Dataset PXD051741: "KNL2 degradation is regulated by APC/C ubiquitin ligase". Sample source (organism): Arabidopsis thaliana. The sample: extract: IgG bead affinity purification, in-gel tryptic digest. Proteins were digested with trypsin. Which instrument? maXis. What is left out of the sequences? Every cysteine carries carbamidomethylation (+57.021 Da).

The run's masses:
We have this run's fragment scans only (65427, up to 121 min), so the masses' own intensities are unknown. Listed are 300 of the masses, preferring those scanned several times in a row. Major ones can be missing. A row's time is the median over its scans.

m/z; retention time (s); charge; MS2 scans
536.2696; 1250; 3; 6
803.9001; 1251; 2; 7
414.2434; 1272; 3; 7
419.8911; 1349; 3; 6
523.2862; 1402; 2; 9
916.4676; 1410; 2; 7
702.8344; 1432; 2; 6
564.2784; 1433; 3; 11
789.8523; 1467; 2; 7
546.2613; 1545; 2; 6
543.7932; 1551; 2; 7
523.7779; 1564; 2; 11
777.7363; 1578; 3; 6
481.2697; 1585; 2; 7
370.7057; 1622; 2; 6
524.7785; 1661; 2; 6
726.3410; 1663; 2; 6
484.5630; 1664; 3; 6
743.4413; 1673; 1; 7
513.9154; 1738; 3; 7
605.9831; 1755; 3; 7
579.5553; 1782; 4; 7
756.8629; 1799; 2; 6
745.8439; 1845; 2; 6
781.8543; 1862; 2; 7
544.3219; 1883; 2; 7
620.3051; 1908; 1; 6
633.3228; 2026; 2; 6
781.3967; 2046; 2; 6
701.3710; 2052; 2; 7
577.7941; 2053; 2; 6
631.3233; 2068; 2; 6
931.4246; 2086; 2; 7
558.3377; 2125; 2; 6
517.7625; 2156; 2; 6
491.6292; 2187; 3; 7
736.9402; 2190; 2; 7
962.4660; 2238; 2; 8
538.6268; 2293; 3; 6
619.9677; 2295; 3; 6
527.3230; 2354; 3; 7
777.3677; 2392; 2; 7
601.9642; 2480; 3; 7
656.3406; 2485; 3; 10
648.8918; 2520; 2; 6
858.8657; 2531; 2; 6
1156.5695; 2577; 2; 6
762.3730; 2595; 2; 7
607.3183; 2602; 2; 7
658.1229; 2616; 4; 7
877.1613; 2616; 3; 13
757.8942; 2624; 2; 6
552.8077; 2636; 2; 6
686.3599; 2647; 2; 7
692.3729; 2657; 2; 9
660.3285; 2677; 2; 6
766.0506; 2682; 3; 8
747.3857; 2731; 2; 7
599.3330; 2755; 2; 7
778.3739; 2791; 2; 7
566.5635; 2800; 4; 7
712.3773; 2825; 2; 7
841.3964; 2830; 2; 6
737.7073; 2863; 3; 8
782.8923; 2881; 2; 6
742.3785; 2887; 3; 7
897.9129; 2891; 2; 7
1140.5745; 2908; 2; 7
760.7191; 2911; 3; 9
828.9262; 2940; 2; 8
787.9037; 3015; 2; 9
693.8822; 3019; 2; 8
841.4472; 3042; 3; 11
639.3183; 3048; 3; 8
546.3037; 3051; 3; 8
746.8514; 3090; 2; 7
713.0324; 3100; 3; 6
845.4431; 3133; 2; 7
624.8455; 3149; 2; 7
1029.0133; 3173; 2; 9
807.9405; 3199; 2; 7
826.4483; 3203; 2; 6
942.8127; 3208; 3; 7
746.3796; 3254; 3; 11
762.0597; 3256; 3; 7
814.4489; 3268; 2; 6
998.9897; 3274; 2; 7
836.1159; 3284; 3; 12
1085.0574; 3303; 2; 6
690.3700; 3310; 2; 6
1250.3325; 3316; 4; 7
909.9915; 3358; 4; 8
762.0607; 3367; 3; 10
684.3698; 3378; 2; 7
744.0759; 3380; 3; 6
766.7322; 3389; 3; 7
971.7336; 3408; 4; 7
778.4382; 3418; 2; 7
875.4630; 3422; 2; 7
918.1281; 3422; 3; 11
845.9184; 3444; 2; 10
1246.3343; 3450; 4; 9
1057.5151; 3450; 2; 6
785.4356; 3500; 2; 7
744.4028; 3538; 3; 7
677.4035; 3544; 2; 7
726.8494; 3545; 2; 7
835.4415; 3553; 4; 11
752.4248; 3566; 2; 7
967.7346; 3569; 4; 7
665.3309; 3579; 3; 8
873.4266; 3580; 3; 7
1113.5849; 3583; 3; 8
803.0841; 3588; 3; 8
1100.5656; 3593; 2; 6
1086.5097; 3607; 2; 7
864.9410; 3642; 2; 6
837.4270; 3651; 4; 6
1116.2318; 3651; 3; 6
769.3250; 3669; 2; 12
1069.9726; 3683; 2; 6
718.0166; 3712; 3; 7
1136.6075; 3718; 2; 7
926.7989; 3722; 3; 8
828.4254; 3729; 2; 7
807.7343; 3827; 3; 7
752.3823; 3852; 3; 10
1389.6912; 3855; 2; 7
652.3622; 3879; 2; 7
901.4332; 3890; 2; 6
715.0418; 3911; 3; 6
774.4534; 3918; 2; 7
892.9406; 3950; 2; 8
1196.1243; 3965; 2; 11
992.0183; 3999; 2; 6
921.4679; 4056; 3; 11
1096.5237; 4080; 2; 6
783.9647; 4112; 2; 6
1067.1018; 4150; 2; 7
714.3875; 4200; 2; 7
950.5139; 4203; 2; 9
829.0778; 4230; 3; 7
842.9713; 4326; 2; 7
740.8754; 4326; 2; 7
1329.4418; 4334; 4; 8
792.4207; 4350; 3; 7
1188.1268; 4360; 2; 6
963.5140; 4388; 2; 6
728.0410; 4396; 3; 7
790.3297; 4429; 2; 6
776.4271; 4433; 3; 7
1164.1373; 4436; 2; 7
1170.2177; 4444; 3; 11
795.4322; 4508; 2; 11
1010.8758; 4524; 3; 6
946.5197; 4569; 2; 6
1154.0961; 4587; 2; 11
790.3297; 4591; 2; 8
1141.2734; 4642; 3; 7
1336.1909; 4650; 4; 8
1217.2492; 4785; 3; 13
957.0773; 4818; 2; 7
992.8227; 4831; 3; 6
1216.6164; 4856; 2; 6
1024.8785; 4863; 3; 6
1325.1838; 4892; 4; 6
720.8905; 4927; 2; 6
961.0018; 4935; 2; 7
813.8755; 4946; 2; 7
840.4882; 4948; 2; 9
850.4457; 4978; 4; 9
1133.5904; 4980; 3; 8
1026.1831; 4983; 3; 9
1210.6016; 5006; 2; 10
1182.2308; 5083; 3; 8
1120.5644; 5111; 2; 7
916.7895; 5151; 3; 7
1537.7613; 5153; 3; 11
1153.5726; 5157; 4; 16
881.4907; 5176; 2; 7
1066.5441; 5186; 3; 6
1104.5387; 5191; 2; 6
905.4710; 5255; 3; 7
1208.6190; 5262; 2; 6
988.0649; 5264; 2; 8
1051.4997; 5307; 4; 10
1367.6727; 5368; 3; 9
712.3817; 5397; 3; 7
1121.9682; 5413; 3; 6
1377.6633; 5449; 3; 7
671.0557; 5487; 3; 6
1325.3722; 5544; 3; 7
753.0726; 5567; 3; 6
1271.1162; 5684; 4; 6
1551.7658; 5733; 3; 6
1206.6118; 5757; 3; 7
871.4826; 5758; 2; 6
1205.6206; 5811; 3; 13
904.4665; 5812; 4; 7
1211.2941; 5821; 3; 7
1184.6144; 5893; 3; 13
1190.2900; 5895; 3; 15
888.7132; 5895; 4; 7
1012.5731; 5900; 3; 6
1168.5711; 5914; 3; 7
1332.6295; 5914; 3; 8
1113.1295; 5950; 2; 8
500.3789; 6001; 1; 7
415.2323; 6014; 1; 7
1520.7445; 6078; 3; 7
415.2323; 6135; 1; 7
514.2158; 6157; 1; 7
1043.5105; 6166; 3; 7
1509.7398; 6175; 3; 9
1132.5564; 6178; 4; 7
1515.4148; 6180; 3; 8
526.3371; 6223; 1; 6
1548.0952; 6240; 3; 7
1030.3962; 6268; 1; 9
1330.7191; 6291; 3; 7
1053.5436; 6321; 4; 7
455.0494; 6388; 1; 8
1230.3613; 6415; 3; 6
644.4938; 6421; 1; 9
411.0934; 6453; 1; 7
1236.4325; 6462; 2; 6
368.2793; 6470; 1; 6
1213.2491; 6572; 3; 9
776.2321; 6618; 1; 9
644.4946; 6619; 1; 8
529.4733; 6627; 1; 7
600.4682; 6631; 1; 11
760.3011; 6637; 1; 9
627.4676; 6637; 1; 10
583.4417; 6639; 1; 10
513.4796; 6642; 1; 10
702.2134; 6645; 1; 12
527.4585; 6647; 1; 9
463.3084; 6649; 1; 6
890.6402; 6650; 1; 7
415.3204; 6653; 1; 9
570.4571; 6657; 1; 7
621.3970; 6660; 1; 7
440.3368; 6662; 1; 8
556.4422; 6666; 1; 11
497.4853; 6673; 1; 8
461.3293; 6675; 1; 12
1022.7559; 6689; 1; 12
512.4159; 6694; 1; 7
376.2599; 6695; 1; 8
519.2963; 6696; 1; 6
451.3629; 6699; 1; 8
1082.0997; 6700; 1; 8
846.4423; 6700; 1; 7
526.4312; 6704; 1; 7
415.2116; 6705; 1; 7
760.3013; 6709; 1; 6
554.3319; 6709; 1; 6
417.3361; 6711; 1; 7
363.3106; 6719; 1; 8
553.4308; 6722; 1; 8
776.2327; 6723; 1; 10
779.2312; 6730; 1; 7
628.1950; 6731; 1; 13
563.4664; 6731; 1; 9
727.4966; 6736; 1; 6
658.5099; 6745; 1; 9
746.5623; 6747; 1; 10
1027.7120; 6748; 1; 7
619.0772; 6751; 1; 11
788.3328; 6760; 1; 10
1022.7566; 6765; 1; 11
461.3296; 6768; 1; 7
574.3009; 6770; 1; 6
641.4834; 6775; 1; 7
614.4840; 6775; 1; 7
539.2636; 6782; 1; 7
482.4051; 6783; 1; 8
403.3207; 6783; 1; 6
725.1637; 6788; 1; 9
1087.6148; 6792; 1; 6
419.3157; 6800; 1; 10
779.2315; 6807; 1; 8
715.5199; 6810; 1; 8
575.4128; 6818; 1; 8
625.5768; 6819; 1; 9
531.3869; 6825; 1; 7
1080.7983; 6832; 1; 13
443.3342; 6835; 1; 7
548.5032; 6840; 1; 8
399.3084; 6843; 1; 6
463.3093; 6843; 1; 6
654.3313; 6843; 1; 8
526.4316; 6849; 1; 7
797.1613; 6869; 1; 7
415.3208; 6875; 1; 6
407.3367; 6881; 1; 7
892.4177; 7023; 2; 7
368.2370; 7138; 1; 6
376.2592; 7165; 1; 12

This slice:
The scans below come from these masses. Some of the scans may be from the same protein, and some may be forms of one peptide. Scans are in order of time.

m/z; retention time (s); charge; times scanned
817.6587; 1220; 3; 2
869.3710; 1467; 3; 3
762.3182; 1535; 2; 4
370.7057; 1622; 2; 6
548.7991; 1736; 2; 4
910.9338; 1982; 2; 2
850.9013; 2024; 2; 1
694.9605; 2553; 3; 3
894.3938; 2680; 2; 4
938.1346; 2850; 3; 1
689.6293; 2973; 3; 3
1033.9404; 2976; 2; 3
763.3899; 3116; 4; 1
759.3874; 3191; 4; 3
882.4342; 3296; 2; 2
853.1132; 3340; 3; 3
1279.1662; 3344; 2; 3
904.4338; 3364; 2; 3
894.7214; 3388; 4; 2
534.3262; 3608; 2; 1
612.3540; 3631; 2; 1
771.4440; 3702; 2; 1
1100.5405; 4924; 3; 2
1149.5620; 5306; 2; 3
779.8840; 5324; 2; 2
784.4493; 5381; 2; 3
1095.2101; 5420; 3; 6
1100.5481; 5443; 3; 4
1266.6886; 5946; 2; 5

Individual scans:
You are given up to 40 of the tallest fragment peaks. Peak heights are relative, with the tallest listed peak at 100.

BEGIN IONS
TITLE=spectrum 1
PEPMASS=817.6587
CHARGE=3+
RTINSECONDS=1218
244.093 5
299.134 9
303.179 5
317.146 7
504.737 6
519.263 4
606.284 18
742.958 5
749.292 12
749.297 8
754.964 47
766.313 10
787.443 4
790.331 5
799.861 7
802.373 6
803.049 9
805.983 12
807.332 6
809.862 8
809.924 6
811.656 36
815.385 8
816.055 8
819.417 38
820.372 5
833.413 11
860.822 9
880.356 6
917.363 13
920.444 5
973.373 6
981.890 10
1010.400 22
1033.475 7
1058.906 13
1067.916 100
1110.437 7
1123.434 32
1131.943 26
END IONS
Rank 1: STQN(+0.98)GEINDHDETENCTSENR
Match confidence: almost certain, 99%
Not ruled out: -
What each peak is:
m/z 244.093: int. QN(+0.98)
m/z 299.134: b3-H2O
m/z 317.146: b3
m/z 606.284: y5
m/z 749.292: y6-NH3
m/z 754.964: y19^3+
m/z 766.313: y6
m/z 811.656: p-H2O^3+
m/z 860.822: y14^2+
m/z 880.356: y7
m/z 917.363: y15^2+
m/z 973.373: y16-NH3^2+
m/z 981.890: y16^2+
m/z 1010.400: y17^2+
m/z 1058.906: y18-H2O^2+
m/z 1067.916: y18^2+
m/z 1110.437: y9
m/z 1123.434: y19-NH3^2+
m/z 1131.943: y19^2+

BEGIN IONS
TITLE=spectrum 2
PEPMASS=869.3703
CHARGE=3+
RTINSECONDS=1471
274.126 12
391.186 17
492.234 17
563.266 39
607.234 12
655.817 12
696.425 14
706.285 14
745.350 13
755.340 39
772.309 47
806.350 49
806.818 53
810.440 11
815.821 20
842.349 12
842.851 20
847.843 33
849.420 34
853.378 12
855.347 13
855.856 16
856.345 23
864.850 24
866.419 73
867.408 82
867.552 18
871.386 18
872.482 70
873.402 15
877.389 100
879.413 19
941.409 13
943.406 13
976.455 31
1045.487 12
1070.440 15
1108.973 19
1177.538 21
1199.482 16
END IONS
Rank 1: SGATHETAGEEETENSVANEATDEK
Match confidence: almost certain, 99%
Not ruled out: -
What each peak is:
m/z 391.186: y3
m/z 492.234: y4
m/z 563.266: y5
m/z 706.285: b14-H2O^2+
m/z 755.340: b8
m/z 772.309: b15^2+
m/z 806.350: y7
m/z 806.818: b16-H2O^2+
m/z 815.821: b16^2+
m/z 856.345: b17-H2O^2+
m/z 877.389: y8
m/z 941.409: b10
m/z 976.455: y9
m/z 1045.487: y10-H2O
m/z 1070.440: b11
m/z 1177.538: y11
m/z 1199.482: b12

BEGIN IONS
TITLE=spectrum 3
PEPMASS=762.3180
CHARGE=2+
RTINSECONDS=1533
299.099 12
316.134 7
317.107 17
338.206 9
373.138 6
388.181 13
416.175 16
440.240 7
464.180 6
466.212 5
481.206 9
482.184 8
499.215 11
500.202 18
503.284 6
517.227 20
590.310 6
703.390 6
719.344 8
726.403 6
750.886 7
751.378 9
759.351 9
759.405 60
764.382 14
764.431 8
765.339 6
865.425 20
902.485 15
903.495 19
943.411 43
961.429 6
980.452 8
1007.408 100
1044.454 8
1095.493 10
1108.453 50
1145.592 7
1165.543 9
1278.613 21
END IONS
Rank 1: DSNVTPDDDVSGM(+15.99)R
Match confidence: highly likely, 90%
Not ruled out: -
What each peak is:
m/z 299.099: b3-H2O
m/z 317.107: b3
m/z 388.181: a4
m/z 416.175: b4
m/z 466.212: y4
m/z 499.215: b5-H2O
m/z 500.202: b5-NH3
m/z 517.227: b5
m/z 943.411: y9-CH4SO
m/z 1007.408: y9
m/z 1044.454: y10-CH4SO
m/z 1108.453: y10

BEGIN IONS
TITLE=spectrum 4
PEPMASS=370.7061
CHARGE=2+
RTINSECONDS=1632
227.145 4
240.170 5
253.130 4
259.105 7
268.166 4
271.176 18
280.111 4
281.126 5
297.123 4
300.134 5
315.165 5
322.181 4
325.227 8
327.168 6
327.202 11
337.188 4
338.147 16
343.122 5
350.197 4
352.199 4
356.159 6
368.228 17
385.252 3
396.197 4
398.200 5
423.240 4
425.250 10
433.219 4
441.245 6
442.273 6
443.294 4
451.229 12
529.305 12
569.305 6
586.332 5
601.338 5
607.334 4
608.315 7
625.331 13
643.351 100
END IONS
Rank 1: PGGSGPIR
Match confidence: almost certain, 99%
Not ruled out: -
What each peak is:
m/z 259.105: int. GGSG
m/z 268.166: int. GPI
m/z 271.176: y2-NH3
m/z 281.126: b4-H2O
m/z 322.181: y7^2+
m/z 338.147: b5-H2O
m/z 356.159: b5
m/z 368.228: y3-NH3
m/z 385.252: y3
m/z 425.250: y4-NH3
m/z 442.273: y4
m/z 529.305: y5
m/z 569.305: y6-NH3
m/z 586.332: y6
m/z 625.331: y7-H2O
m/z 643.351: y7

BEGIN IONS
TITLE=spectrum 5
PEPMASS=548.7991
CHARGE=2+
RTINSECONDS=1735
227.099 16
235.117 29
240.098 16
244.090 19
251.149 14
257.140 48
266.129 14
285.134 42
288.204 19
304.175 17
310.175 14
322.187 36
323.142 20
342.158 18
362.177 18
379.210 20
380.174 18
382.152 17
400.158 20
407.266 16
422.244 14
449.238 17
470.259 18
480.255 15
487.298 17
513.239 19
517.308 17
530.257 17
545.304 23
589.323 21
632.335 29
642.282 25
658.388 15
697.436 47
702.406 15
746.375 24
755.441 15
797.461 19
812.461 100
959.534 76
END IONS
Rank 1: HFGPIQELR
Match confidence: almost certain, 99%
Not ruled out: -
What each peak is:
m/z 257.140: a2
m/z 285.134: b2
m/z 288.204: y2
m/z 342.158: b3
m/z 545.304: y4
m/z 658.388: y5
m/z 755.441: y6
m/z 812.461: y7
m/z 959.534: y8

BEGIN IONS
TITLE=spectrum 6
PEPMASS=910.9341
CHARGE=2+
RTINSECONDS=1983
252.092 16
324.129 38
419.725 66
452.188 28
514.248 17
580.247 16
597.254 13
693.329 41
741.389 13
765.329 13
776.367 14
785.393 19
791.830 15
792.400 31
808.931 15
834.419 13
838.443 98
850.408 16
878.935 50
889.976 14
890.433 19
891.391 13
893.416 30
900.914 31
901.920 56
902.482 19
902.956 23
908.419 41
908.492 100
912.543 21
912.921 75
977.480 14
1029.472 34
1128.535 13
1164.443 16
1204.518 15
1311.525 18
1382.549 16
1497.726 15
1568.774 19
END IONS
Rank 1: DHAQQIVNATTNFM(+15.99)SK
Match confidence: highly likely, 90%
Not ruled out: -
What each peak is:
m/z 324.129: b3
m/z 452.188: b4
m/z 580.247: b5
m/z 693.329: b6
m/z 792.400: b7
m/z 878.935: p-CH4SO^2+
m/z 901.920: p-H2O^2+
m/z 977.480: b9
m/z 1029.472: y9
m/z 1128.535: y10
m/z 1497.726: y13
m/z 1568.774: y14

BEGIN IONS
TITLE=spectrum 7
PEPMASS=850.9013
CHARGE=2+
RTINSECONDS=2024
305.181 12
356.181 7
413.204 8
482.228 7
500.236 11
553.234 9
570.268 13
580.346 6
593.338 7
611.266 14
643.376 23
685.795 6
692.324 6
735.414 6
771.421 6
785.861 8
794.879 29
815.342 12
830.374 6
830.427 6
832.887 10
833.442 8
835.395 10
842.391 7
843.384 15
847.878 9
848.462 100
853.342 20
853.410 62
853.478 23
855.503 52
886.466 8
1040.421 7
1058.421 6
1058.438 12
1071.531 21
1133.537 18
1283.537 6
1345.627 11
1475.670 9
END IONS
Rank 1: (+26.02)-ISEGSEGEDQPQITGK
Match confidence: highly likely, 85%
Not ruled out: -
What each peak is:
m/z 305.181: y3
m/z 356.181: b3
m/z 413.204: b4
m/z 482.228: b5-H2O
m/z 500.236: b5
m/z 611.266: b6-H2O
m/z 643.376: y6
m/z 815.342: b8
m/z 842.391: p-NH3^2+
m/z 886.466: y8
m/z 1040.421: b10-H2O
m/z 1058.421: b10
m/z 1283.537: b12
m/z 1345.627: y13

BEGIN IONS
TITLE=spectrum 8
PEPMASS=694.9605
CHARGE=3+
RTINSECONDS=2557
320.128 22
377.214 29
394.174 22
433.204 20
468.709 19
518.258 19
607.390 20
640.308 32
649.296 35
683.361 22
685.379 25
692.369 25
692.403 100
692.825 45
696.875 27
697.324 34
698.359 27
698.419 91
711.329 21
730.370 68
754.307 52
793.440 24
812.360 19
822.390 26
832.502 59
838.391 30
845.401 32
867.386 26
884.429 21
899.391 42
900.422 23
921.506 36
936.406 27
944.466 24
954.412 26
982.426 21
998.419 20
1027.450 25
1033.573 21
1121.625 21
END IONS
Rank 1: HDGEVTDLSM(+15.99)CQWMTTR
Match confidence: about even, 60%
Not ruled out: HDGEVTDLSMCQWM(+15.99)TTR [less likely, 30%]
The site of the modification is ambiguous.
What each peak is (first sequence):
m/z 377.214: y3
m/z 468.709: b9-H2O^2+
m/z 754.307: b7
m/z 822.390: y6
m/z 867.386: b8
m/z 936.406: b9-H2O
m/z 954.412: b9
m/z 982.426: y7

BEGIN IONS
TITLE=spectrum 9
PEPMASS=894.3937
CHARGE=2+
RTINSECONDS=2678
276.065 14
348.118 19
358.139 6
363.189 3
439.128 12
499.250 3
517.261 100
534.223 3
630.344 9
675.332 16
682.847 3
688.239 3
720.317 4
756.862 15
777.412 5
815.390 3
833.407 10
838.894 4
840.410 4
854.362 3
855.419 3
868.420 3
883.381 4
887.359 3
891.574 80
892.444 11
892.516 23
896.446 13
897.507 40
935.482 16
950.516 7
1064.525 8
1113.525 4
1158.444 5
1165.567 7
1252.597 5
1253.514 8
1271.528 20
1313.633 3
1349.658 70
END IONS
Rank 1: DCYPSTEGTFIPGESK
Match confidence: almost certain, 99%
Not ruled out: -
What each peak is:
m/z 276.065: b2
m/z 363.189: y3
m/z 439.128: b3
m/z 499.250: y5-H2O
m/z 517.261: y5
m/z 630.344: y6
m/z 675.332: y13^2+
m/z 756.862: y14^2+
m/z 777.412: y7
m/z 935.482: y9
m/z 1064.525: y10
m/z 1158.444: b10
m/z 1165.567: y11
m/z 1252.597: y12
m/z 1253.514: b11-H2O
m/z 1271.528: b11
m/z 1349.658: y13

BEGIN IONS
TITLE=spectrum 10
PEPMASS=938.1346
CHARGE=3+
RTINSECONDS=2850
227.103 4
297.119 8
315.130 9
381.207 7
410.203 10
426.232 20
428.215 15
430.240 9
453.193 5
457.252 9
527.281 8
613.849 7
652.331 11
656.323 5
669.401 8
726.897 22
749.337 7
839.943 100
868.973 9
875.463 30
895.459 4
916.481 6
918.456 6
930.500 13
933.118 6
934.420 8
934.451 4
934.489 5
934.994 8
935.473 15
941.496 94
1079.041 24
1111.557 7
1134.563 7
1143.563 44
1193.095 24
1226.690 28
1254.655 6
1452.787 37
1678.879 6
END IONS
Rank 1: EANLVEGM(+15.99)SEPSGLKPTDLPSVDSVPK
Match confidence: highly likely, 90%
Not ruled out: -
What each peak is:
m/z 297.119: b3-H2O
m/z 315.130: b3
m/z 410.203: b4-H2O
m/z 428.215: b4
m/z 527.281: b5
m/z 656.323: b6
m/z 868.973: y17^2+
m/z 1079.041: y21^2+
m/z 1111.557: y22-CH4SO^2+
m/z 1134.563: b22^2+
m/z 1143.563: y22^2+
m/z 1193.095: y23^2+
m/z 1254.655: y12

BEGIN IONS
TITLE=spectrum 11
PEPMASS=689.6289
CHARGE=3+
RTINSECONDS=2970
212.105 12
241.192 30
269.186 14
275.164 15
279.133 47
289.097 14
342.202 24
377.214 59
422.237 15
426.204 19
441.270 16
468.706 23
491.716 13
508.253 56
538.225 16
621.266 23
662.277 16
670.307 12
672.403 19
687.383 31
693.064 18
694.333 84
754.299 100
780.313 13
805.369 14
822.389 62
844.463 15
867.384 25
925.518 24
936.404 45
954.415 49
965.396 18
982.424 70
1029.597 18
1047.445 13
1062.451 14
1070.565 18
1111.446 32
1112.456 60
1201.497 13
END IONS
Rank 1: HDGEVTDLSMCQWMTTR
Match confidence: almost certain, 99%
Not ruled out: -
What each peak is:
m/z 289.097: int. CQ
m/z 377.214: y3
m/z 468.706: b9-H2O^2+
m/z 491.716: y7^2+
m/z 508.253: y4
m/z 538.225: b5
m/z 621.266: b6-H2O
m/z 694.333: y5
m/z 754.299: b7
m/z 780.313: b13^2+
m/z 805.369: y6-NH3
m/z 822.389: y6
m/z 867.384: b8
m/z 936.404: b9-H2O
m/z 954.415: b9
m/z 982.424: y7

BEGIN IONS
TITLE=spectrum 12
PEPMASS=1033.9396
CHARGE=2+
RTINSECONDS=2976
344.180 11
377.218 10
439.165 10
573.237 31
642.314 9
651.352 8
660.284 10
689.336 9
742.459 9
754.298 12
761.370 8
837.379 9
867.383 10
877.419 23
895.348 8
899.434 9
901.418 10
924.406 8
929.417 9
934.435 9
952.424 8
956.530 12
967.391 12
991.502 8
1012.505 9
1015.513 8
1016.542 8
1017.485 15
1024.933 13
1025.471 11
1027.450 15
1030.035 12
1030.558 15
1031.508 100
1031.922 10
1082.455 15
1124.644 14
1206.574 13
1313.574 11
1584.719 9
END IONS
The same neutral mass as scan 11, at another charge and at about the same time. Recurring here: that scan's b7, b8 and y3.
Rank 1: HDGEVTDLSMCQWMTTR
Match confidence: highly likely, 90%
Not ruled out: -
What each peak is:
m/z 377.218: y3
m/z 439.165: b4
m/z 754.298: b7
m/z 867.383: b8
m/z 1024.933: p-H2O^2+
m/z 1313.574: y10

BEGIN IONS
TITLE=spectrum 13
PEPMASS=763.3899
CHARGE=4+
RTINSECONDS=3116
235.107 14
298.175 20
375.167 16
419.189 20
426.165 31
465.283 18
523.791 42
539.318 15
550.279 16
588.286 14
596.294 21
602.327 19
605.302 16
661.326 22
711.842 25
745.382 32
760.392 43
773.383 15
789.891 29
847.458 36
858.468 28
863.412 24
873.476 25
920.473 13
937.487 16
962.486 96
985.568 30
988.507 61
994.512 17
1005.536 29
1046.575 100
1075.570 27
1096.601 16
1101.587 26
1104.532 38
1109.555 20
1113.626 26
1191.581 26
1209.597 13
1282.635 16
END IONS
Rank 1: HPTHLVTPSEILM(+15.99)GVSSAEASITTEDRR
Match confidence: about even, 60%
Not ruled out: -
What each peak is:
m/z 550.279: b10^2+
m/z 711.842: y13^2+
m/z 789.891: y15^2+
m/z 863.412: y16^2+
m/z 937.487: b18^2+

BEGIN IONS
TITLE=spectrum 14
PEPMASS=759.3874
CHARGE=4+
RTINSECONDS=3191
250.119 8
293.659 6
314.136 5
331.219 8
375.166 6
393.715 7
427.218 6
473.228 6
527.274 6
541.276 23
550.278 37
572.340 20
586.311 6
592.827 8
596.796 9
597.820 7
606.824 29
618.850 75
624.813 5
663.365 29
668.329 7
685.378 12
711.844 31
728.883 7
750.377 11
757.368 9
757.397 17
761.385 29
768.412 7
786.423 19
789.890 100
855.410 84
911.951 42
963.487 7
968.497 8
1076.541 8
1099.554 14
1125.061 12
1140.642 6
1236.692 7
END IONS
Rank 1: HPTHLVTPSEILMGVSSAEASITTEDRR
Match confidence: almost certain, 99%
Not ruled out: -
What each peak is:
m/z 293.659: b5^2+
m/z 314.136: int. PSE
m/z 331.219: y2
m/z 393.715: b7^2+
m/z 427.218: int. PSEI
m/z 473.228: b4
m/z 541.276: b10-H2O^2+
m/z 550.278: b10^2+
m/z 586.311: b5
m/z 597.820: b11-H2O^2+
m/z 606.824: b11^2+
m/z 624.813: y11^2+
m/z 663.365: b12^2+
m/z 668.329: y12^2+
m/z 685.378: b6
m/z 711.844: y13^2+
m/z 728.883: b13^2+
m/z 750.377: y21^3+
m/z 757.397: b14^2+
m/z 761.385: y14^2+
m/z 768.412: b7-H2O
m/z 786.423: b7
m/z 789.890: y15^2+
m/z 855.410: y16^2+
m/z 911.951: y17^2+
m/z 968.497: y18^2+
m/z 1076.541: y20^2+
m/z 1099.554: b10
m/z 1125.061: y21^2+

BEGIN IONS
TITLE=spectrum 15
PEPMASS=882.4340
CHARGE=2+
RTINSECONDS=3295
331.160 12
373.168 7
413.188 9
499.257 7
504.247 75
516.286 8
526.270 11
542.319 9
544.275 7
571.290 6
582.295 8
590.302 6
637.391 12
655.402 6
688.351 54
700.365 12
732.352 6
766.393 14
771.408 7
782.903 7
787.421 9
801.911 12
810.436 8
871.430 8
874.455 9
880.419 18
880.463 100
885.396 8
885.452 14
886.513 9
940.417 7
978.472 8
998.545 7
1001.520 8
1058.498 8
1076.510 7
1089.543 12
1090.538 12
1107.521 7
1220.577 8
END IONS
Rank 1: EMLGLMSQSVPSIEDK
Match confidence: highly likely, 90%
Not ruled out: -
What each peak is:
m/z 373.168: y3-H2O
m/z 413.188: b4-H2O
m/z 516.286: a5
m/z 526.270: b5-H2O
m/z 544.275: b5
m/z 688.351: y6
m/z 787.421: y7
m/z 874.455: y8
m/z 1058.498: b10-H2O
m/z 1076.510: b10
m/z 1089.543: y10
m/z 1090.538: y10 M+1
m/z 1220.577: y11

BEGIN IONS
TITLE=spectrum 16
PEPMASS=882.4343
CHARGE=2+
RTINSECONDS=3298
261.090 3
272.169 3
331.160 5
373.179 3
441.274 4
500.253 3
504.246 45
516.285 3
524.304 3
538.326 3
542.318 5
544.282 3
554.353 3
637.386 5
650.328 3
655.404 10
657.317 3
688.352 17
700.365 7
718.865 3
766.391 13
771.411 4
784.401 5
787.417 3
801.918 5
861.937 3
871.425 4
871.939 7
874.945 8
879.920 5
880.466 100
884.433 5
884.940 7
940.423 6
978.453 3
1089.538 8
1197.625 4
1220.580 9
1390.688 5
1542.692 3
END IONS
The same precursor as scan 15 and at about the same time. The peaks in common include that scan's b5, y6, y7, y10 and y11.
Rank 1: EMLGLMSQSVPSIEDK
Match confidence: highly likely, 90%
Not ruled out: -
What each peak is:
m/z 261.090: b2
m/z 516.285: a5
m/z 544.282: b5
m/z 657.317: b6-H2O
m/z 688.352: y6
m/z 787.417: y7
m/z 1089.538: y10
m/z 1220.580: y11
m/z 1390.688: y13

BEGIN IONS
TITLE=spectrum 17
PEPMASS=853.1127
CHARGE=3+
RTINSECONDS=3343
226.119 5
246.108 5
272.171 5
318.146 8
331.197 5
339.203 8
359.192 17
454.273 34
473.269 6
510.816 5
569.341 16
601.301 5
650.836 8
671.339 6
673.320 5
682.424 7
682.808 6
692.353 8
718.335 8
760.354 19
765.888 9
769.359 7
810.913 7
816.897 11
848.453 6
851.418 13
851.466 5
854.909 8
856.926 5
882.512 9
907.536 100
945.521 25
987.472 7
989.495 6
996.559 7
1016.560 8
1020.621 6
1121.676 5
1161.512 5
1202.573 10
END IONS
Rank 1: TSGLPSQTSGAGSAYATLPQLPLSPR
Match confidence: highly likely, 90%
Not ruled out: -
What each peak is:
m/z 226.119: int. PQ
m/z 246.108: b3
m/z 272.171: y2
m/z 331.197: a4
m/z 339.203: int. LPQ
m/z 359.192: b4
m/z 454.273: y8^2+
m/z 510.816: y9^2+
m/z 569.341: y5
m/z 671.339: b7
m/z 682.424: y6
m/z 907.536: y8
m/z 987.472: b11
m/z 1020.621: y9
m/z 1121.676: y10
m/z 1202.573: b14

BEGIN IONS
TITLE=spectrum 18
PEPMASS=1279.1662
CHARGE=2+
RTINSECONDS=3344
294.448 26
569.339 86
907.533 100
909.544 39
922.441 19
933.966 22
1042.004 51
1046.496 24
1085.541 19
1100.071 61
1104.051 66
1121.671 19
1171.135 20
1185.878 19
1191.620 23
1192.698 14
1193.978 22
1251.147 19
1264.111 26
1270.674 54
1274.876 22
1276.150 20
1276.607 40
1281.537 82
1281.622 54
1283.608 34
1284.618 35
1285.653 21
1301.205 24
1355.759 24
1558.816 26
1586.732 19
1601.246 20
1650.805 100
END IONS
The same neutral mass as scan 17, at another charge and at about the same time. Shared peaks include scan 17's y5, y8 and y10.
Rank 1: TSGLPSQTSGAGSAYATLPQLPLSPR
Match confidence: about even, 60%
Not ruled out: -
What each peak is:
m/z 569.339: y5
m/z 907.533: y8
m/z 1100.071: y22^2+
m/z 1121.671: y10
m/z 1192.698: y11
m/z 1270.674: p-NH3^2+
m/z 1355.759: y12
m/z 1650.805: b18

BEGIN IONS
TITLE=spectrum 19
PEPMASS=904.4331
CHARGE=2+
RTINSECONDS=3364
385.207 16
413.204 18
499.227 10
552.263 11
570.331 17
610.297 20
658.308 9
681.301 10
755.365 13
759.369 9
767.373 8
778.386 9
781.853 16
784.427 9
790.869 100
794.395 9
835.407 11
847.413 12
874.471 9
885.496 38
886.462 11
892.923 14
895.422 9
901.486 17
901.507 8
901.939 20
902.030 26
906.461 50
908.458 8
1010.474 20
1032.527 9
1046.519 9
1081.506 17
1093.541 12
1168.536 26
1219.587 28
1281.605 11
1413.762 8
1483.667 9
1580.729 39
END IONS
Rank 1: NLPSDISASEIEEEFK
Match confidence: almost certain, 99%
Not ruled out: -
What each peak is:
m/z 413.204: int. LPSD
m/z 552.263: y4
m/z 681.301: y5
m/z 781.853: y14-H2O^2+
m/z 790.869: y14^2+
m/z 794.395: y6
m/z 847.413: y15^2+
m/z 895.422: p-H2O^2+
m/z 1010.474: y8
m/z 1081.506: y9
m/z 1168.536: y10
m/z 1281.605: y11
m/z 1483.667: y13
m/z 1580.729: y14

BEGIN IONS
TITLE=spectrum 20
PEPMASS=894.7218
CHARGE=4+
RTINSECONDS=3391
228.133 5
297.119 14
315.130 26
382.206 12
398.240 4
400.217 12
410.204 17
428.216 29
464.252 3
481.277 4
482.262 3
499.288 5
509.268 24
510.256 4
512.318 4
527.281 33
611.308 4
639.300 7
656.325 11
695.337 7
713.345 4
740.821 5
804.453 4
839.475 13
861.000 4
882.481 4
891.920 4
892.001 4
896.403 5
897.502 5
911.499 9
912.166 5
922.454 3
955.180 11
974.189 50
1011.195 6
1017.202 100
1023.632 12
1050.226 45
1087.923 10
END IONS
Compared with scan 10, the neutral mass is about 763.48 Da heavier. Shared peaks include scan 10's b3, b4, b5 and b6.
Rank 1: EANLVEGMSEPSGLKPTDLPSVDSVPKPSIIVNR
Match confidence: highly likely, 90%
Not ruled out: -
What each peak is:
m/z 228.133: int. NL
m/z 297.119: b3-H2O
m/z 315.130: b3
m/z 398.240: int. ANLV
m/z 400.217: a4
m/z 410.204: b4-H2O
m/z 428.216: b4
m/z 499.288: a5
m/z 509.268: b5-H2O
m/z 510.256: b5-NH3
m/z 512.318: y9^2+
m/z 527.281: b5
m/z 611.308: int. PTDLPS
m/z 639.300: b6-NH3
m/z 656.325: b6
m/z 695.337: b7-H2O
m/z 713.345: b7
m/z 804.453: y15^2+
m/z 839.475: y24^3+
m/z 861.000: y16^2+
m/z 882.481: y25^3+
m/z 911.499: y26^3+
m/z 955.180: y27^3+
m/z 974.189: y28^3+
m/z 1017.202: y29^3+
m/z 1023.632: y9
m/z 1050.226: y30^3+
m/z 1087.923: y31^3+

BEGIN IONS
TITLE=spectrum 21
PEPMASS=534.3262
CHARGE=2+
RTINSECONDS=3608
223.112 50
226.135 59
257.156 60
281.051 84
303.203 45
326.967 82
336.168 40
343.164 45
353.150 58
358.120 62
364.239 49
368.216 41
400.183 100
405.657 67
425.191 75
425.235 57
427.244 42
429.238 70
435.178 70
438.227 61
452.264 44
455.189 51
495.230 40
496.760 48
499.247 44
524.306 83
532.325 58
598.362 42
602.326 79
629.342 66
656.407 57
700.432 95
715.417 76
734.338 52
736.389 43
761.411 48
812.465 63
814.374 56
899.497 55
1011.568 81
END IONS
Rank 1: (+26.02)-LIDGVQIVGK
Match confidence: about even, 40%
Not ruled out: -
What each peak is:
m/z 303.203: y3
m/z 368.216: b3
m/z 425.235: b4
m/z 524.306: b5
m/z 700.432: y7

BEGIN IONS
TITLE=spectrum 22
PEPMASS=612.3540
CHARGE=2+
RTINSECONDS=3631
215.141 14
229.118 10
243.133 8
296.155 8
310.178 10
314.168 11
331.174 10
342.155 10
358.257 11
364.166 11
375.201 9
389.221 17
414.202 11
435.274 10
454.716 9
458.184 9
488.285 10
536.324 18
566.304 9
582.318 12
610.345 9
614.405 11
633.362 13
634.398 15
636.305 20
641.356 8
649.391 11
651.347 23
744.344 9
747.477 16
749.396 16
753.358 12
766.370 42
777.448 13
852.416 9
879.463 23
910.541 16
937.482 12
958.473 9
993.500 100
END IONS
Rank 1: ELAYIFQVIK
Match confidence: highly likely, 90%
Not ruled out: -
What each peak is:
m/z 215.141: a2
m/z 243.133: b2
m/z 296.155: b3-H2O
m/z 314.168: b3
m/z 634.398: y5
m/z 747.477: y6
m/z 910.541: y7
Probably co-isolated: DLGGLDDTIFR (2+), giving b2 229.118, y3 435.274, y4 536.324, y5 651.347, y6 766.370, y7 879.463, y9 993.500

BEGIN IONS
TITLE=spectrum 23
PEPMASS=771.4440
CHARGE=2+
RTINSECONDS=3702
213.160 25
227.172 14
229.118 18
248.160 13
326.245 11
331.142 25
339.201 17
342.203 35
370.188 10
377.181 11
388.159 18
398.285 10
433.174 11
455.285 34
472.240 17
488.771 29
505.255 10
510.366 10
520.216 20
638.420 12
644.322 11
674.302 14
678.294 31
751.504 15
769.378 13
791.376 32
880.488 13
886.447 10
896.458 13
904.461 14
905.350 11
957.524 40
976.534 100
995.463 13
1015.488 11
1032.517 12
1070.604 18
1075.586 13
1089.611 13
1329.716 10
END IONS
Rank 1: IVLALQILGEEDTK
Match confidence: almost certain, 99%
Not ruled out: -
What each peak is:
m/z 213.160: b2
m/z 248.160: y2
m/z 326.245: b3
m/z 510.366: b5
m/z 638.420: b6
m/z 678.294: y6
m/z 751.504: b7
m/z 791.376: y7
m/z 886.447: y8-H2O
m/z 904.461: y8
m/z 1015.488: y9-NH3
m/z 1032.517: y9
m/z 1329.716: y12

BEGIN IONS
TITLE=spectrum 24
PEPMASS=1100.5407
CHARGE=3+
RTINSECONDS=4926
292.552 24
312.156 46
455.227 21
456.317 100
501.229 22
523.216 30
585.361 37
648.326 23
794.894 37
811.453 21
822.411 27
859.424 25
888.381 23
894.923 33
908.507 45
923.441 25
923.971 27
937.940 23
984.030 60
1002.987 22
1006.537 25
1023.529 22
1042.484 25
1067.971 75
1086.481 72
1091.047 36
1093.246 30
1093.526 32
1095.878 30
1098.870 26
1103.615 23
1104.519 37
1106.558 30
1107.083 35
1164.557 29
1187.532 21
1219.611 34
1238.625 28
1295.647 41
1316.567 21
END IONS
Rank 1: MDYLSEFTVTM(+15.99)PILSFIGTNDPPEEPIVK
Match confidence: highly likely, 90%
Not ruled out: -
What each peak is:
m/z 456.317: y4
m/z 523.216: b4
m/z 585.361: y5
m/z 648.326: y12^2+
m/z 811.453: y7
m/z 908.507: y8
m/z 1023.529: y9
m/z 1086.481: b9
m/z 1187.532: b10
m/z 1238.625: y11
m/z 1295.647: y12

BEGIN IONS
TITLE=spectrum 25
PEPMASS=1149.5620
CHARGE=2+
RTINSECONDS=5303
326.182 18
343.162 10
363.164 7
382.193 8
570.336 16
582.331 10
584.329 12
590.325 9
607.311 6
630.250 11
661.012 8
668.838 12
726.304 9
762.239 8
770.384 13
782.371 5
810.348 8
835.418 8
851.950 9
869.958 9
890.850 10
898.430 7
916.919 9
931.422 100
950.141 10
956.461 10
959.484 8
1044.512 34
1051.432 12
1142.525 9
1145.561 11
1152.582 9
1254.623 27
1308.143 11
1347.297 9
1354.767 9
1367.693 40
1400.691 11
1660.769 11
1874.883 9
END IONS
Rank 1: (+26.02)-IWVSAGEEGWLLPADAESWR
Match confidence: less likely, 35%
Not ruled out: -
What each peak is:
m/z 326.182: b2
m/z 898.430: b8
m/z 931.422: y8
m/z 1044.512: y9
m/z 1254.623: b11
m/z 1367.693: b12
m/z 1400.691: y12

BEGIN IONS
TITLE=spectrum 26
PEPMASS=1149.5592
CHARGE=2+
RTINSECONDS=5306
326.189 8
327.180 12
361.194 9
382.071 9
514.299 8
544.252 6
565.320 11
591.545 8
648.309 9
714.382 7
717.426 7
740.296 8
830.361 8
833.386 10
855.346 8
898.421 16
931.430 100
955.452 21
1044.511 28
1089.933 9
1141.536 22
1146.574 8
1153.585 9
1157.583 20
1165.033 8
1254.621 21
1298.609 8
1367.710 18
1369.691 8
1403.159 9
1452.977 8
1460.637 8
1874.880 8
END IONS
Rank 1: (+26.02)-IWVSAGEEGWLLPADAESWR
Match confidence: about even, 40%
Not ruled out: -
What each peak is:
m/z 326.189: b2
m/z 361.194: y2
m/z 565.320: b5-H2O
m/z 648.309: y5
m/z 898.421: b8
m/z 931.430: y8
m/z 955.452: b9
m/z 1044.511: y9
m/z 1141.536: b10
m/z 1157.583: y10
m/z 1254.621: b11
m/z 1367.710: b12

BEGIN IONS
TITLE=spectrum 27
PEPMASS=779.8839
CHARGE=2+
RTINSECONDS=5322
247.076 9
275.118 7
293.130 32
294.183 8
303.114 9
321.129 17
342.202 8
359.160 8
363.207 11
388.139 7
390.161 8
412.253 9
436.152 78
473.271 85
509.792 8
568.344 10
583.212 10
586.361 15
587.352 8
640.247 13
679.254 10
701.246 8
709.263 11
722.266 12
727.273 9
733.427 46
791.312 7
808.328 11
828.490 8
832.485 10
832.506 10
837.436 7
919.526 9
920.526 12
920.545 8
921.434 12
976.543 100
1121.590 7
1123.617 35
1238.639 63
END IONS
Rank 1: unassigned

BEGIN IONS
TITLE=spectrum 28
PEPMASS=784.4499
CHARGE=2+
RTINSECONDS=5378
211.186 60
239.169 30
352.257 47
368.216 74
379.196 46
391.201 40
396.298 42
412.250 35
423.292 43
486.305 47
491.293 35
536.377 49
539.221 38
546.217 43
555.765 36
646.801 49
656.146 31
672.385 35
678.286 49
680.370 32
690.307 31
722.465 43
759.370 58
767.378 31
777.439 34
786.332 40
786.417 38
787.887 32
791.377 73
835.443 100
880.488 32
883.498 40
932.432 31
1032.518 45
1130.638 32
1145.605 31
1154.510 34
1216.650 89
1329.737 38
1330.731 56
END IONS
Rank 1: (+26.02)-IVLALQILGEEDTK
Match confidence: about even, 40%
Not ruled out: -
What each peak is:
m/z 352.257: b3
m/z 423.292: b4
m/z 536.377: b5
m/z 678.286: y6
m/z 791.377: y7
m/z 1032.518: y9
m/z 1145.605: y10
m/z 1216.650: y11
m/z 1329.737: y12
m/z 1330.731: y12 M+1

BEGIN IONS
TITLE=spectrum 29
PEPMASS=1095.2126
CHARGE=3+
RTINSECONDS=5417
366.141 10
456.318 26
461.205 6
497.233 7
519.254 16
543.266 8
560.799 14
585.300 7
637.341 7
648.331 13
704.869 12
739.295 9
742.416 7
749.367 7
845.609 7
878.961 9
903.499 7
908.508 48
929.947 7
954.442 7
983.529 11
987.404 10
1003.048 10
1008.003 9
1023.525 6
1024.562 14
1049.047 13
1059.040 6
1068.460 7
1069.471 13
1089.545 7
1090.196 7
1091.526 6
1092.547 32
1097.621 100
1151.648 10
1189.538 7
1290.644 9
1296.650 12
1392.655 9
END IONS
Compared with scan 24, this peptide measures about 15.98 Da lighter. Recurring here: scan 24's y4, y8, y9 and y12^2+.
Rank 1: MDYLSEFTVTMPILSFIGTNDPPEEPIVK
Match confidence: highly likely, 90%
Not ruled out: -
What each peak is:
m/z 456.318: y4
m/z 648.331: y12^2+
m/z 704.869: y13^2+
m/z 739.295: b6
m/z 908.508: y8
m/z 983.529: y18^2+
m/z 987.404: b8
m/z 1023.525: y9
m/z 1049.047: y19^2+
m/z 1068.460: b9-H2O
m/z 1089.545: p-NH3^3+

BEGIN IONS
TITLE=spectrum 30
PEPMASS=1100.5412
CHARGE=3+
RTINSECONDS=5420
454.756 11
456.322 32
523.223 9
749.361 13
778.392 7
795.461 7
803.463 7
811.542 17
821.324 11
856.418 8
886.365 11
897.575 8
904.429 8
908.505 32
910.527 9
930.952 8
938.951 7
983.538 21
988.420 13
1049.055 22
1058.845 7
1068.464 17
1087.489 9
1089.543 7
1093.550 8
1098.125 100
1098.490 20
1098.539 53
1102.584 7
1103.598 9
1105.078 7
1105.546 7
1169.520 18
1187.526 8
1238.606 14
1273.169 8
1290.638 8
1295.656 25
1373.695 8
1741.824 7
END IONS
The same precursor as scan 24, but 8 min later. Shared peaks include that scan's b4, b10, y4, y8, y11 and y12.
Rank 1: MDYLSEFTVTM(+15.99)PILSFIGTNDPPEEPIVK
Match confidence: highly likely, 90%
Not ruled out: -
What each peak is:
m/z 454.756: y8^2+
m/z 456.322: y4
m/z 523.223: b4
m/z 778.392: y14^2+
m/z 886.365: b7
m/z 908.505: y8
m/z 983.538: y18^2+
m/z 1068.464: b9-H2O
m/z 1169.520: b10-H2O
m/z 1187.526: b10
m/z 1238.606: y11
m/z 1295.656: y12

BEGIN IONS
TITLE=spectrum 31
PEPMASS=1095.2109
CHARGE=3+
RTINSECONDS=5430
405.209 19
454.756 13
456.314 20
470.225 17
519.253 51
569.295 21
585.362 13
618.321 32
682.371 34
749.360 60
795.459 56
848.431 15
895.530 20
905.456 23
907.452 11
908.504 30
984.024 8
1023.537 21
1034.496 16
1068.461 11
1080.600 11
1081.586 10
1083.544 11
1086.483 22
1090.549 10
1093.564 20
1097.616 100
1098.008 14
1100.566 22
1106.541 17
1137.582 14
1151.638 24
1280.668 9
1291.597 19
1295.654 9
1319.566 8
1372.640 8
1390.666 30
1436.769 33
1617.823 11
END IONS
Same precursor as scan 29 and at about the same time. The peaks in common include that scan's y4, y8 and y9.
Rank 1: MDYLSEFTVTMPILSFIGTNDPPEEPIVK
Match confidence: highly likely, 90%
Not ruled out: -
What each peak is:
m/z 454.756: y8^2+
m/z 456.314: y4
m/z 569.295: y10^2+
m/z 585.362: y5
m/z 908.504: y8
m/z 1023.537: y9
m/z 1086.483: b9
m/z 1137.582: y10
m/z 1295.654: y12

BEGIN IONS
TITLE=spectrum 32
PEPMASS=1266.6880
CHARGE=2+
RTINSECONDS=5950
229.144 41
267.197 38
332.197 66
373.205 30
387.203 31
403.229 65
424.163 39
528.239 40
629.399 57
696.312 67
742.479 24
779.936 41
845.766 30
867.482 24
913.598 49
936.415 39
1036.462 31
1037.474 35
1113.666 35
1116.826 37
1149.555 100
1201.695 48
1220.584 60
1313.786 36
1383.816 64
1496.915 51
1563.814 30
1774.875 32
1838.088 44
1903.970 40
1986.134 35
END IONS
Rank 1: AEEAFFNQVIALSEAGLLLLANAK
Match confidence: highly likely, 90%
Not ruled out: -
What each peak is:
m/z 332.197: y3
m/z 403.229: y4
m/z 629.399: y6
m/z 742.479: y7
m/z 1036.462: b9
m/z 1037.474: b9 M+1
m/z 1149.555: b10
m/z 1220.584: b11
m/z 1383.816: y14
m/z 1496.915: y15
m/z 1838.088: y18
m/z 1903.970: b18

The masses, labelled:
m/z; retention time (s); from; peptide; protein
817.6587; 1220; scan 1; STQN(+0.98)GEINDHDETENCTSENR; VCS
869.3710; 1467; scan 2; SGATHETAGEEETENSVANEATDEK; Dentin sialophosphoprotein-like protein (Q9M1S4)
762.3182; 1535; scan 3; DSNVTPDDDVSGM(+15.99)R; VCS
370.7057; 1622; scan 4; PGGSGPIR; VCS
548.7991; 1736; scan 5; HFGPIQELR; Dentin sialophosphoprotein-like protein (Q9M1S4)
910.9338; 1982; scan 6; DHAQQIVNATTNFM(+15.99)SK; VCS
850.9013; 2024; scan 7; (+26.02)-ISEGSEGEDQPQITGK; VCS
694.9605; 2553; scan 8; HDGEVTDLSM(+15.99)CQWMTTR (site uncertain); VCS (or a close relative)
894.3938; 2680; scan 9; DCYPSTEGTFIPGESK; VCS
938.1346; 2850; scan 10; EANLVEGM(+15.99)SEPSGLKPTDLPSVDSVPK; VCS
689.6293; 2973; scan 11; HDGEVTDLSMCQWMTTR; VCS (or a close relative)
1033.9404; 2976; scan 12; HDGEVTDLSMCQWMTTR; VCS (or a close relative)
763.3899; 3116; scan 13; HPTHLVTPSEILM(+15.99)GVSSAEASITTEDRR (uncertain); VCS, if the peptide is right
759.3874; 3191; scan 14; HPTHLVTPSEILMGVSSAEASITTEDRR; VCS
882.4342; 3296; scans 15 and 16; EMLGLMSQSVPSIEDK; PHYD
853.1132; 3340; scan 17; TSGLPSQTSGAGSAYATLPQLPLSPR; VCS
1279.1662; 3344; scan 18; TSGLPSQTSGAGSAYATLPQLPLSPR (uncertain); VCS, if the peptide is right
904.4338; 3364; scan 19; NLPSDISASEIEEEFK; Uncharacterized protein (A0A5S9YAR6)
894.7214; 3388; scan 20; EANLVEGMSEPSGLKPTDLPSVDSVPKPSIIVNR; VCS
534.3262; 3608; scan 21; (+26.02)-LIDGVQIVGK (only a guess); VCS (or a close relative), if the peptide is right
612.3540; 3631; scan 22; ELAYIFQVIK; PHYD
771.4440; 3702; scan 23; IVLALQILGEEDTK; VCS
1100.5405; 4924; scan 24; MDYLSEFTVTM(+15.99)PILSFIGTNDPPEEPIVK; VCS
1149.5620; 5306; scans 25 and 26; (+26.02)-IWVSAGEEGWLLPADAESWR (only a guess); VCS, if the peptide is right
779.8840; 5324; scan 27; unassigned; -
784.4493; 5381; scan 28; (+26.02)-IVLALQILGEEDTK (only a guess); VCS, if the peptide is right
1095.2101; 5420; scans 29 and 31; MDYLSEFTVTMPILSFIGTNDPPEEPIVK; VCS
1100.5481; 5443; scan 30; MDYLSEFTVTM(+15.99)PILSFIGTNDPPEEPIVK; VCS
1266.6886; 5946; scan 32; AEEAFFNQVIALSEAGLLLLANAK; VCS

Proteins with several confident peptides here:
- Scans 1, 3, 4, 6, 7, 8, 9, 10, 11, 12, 14, 17, 20, 23, 24, 29, 30, 31 and 32: 14 peptides of Enhancer of mRNA-decapping protein 4 (VCS, Q9LTT8). These scans cover residues 144-151, 267-296, 355-371, 466-489, 509-537, 576-609, 637-662, 722-735, 743-770, 798-818, 836-851 and 994-1009 of its 1344 residues. 1 of the peptides could also come from a close relative. Scans 13, 18, 21, 25, 26 and 28 may belong here too.
- Scans 2 and 5: 2 peptides of Dentin sialophosphoprotein-like protein (T5N23_120, Q9M1S4). These scans cover residues 101-125 and 714-722 of its 792 residues.
- Scans 15, 16 and 22: 2 peptides of Phytochrome D (PHYD, P42497). These scans cover residues 141-156 and 935-944 of its 1164 residues.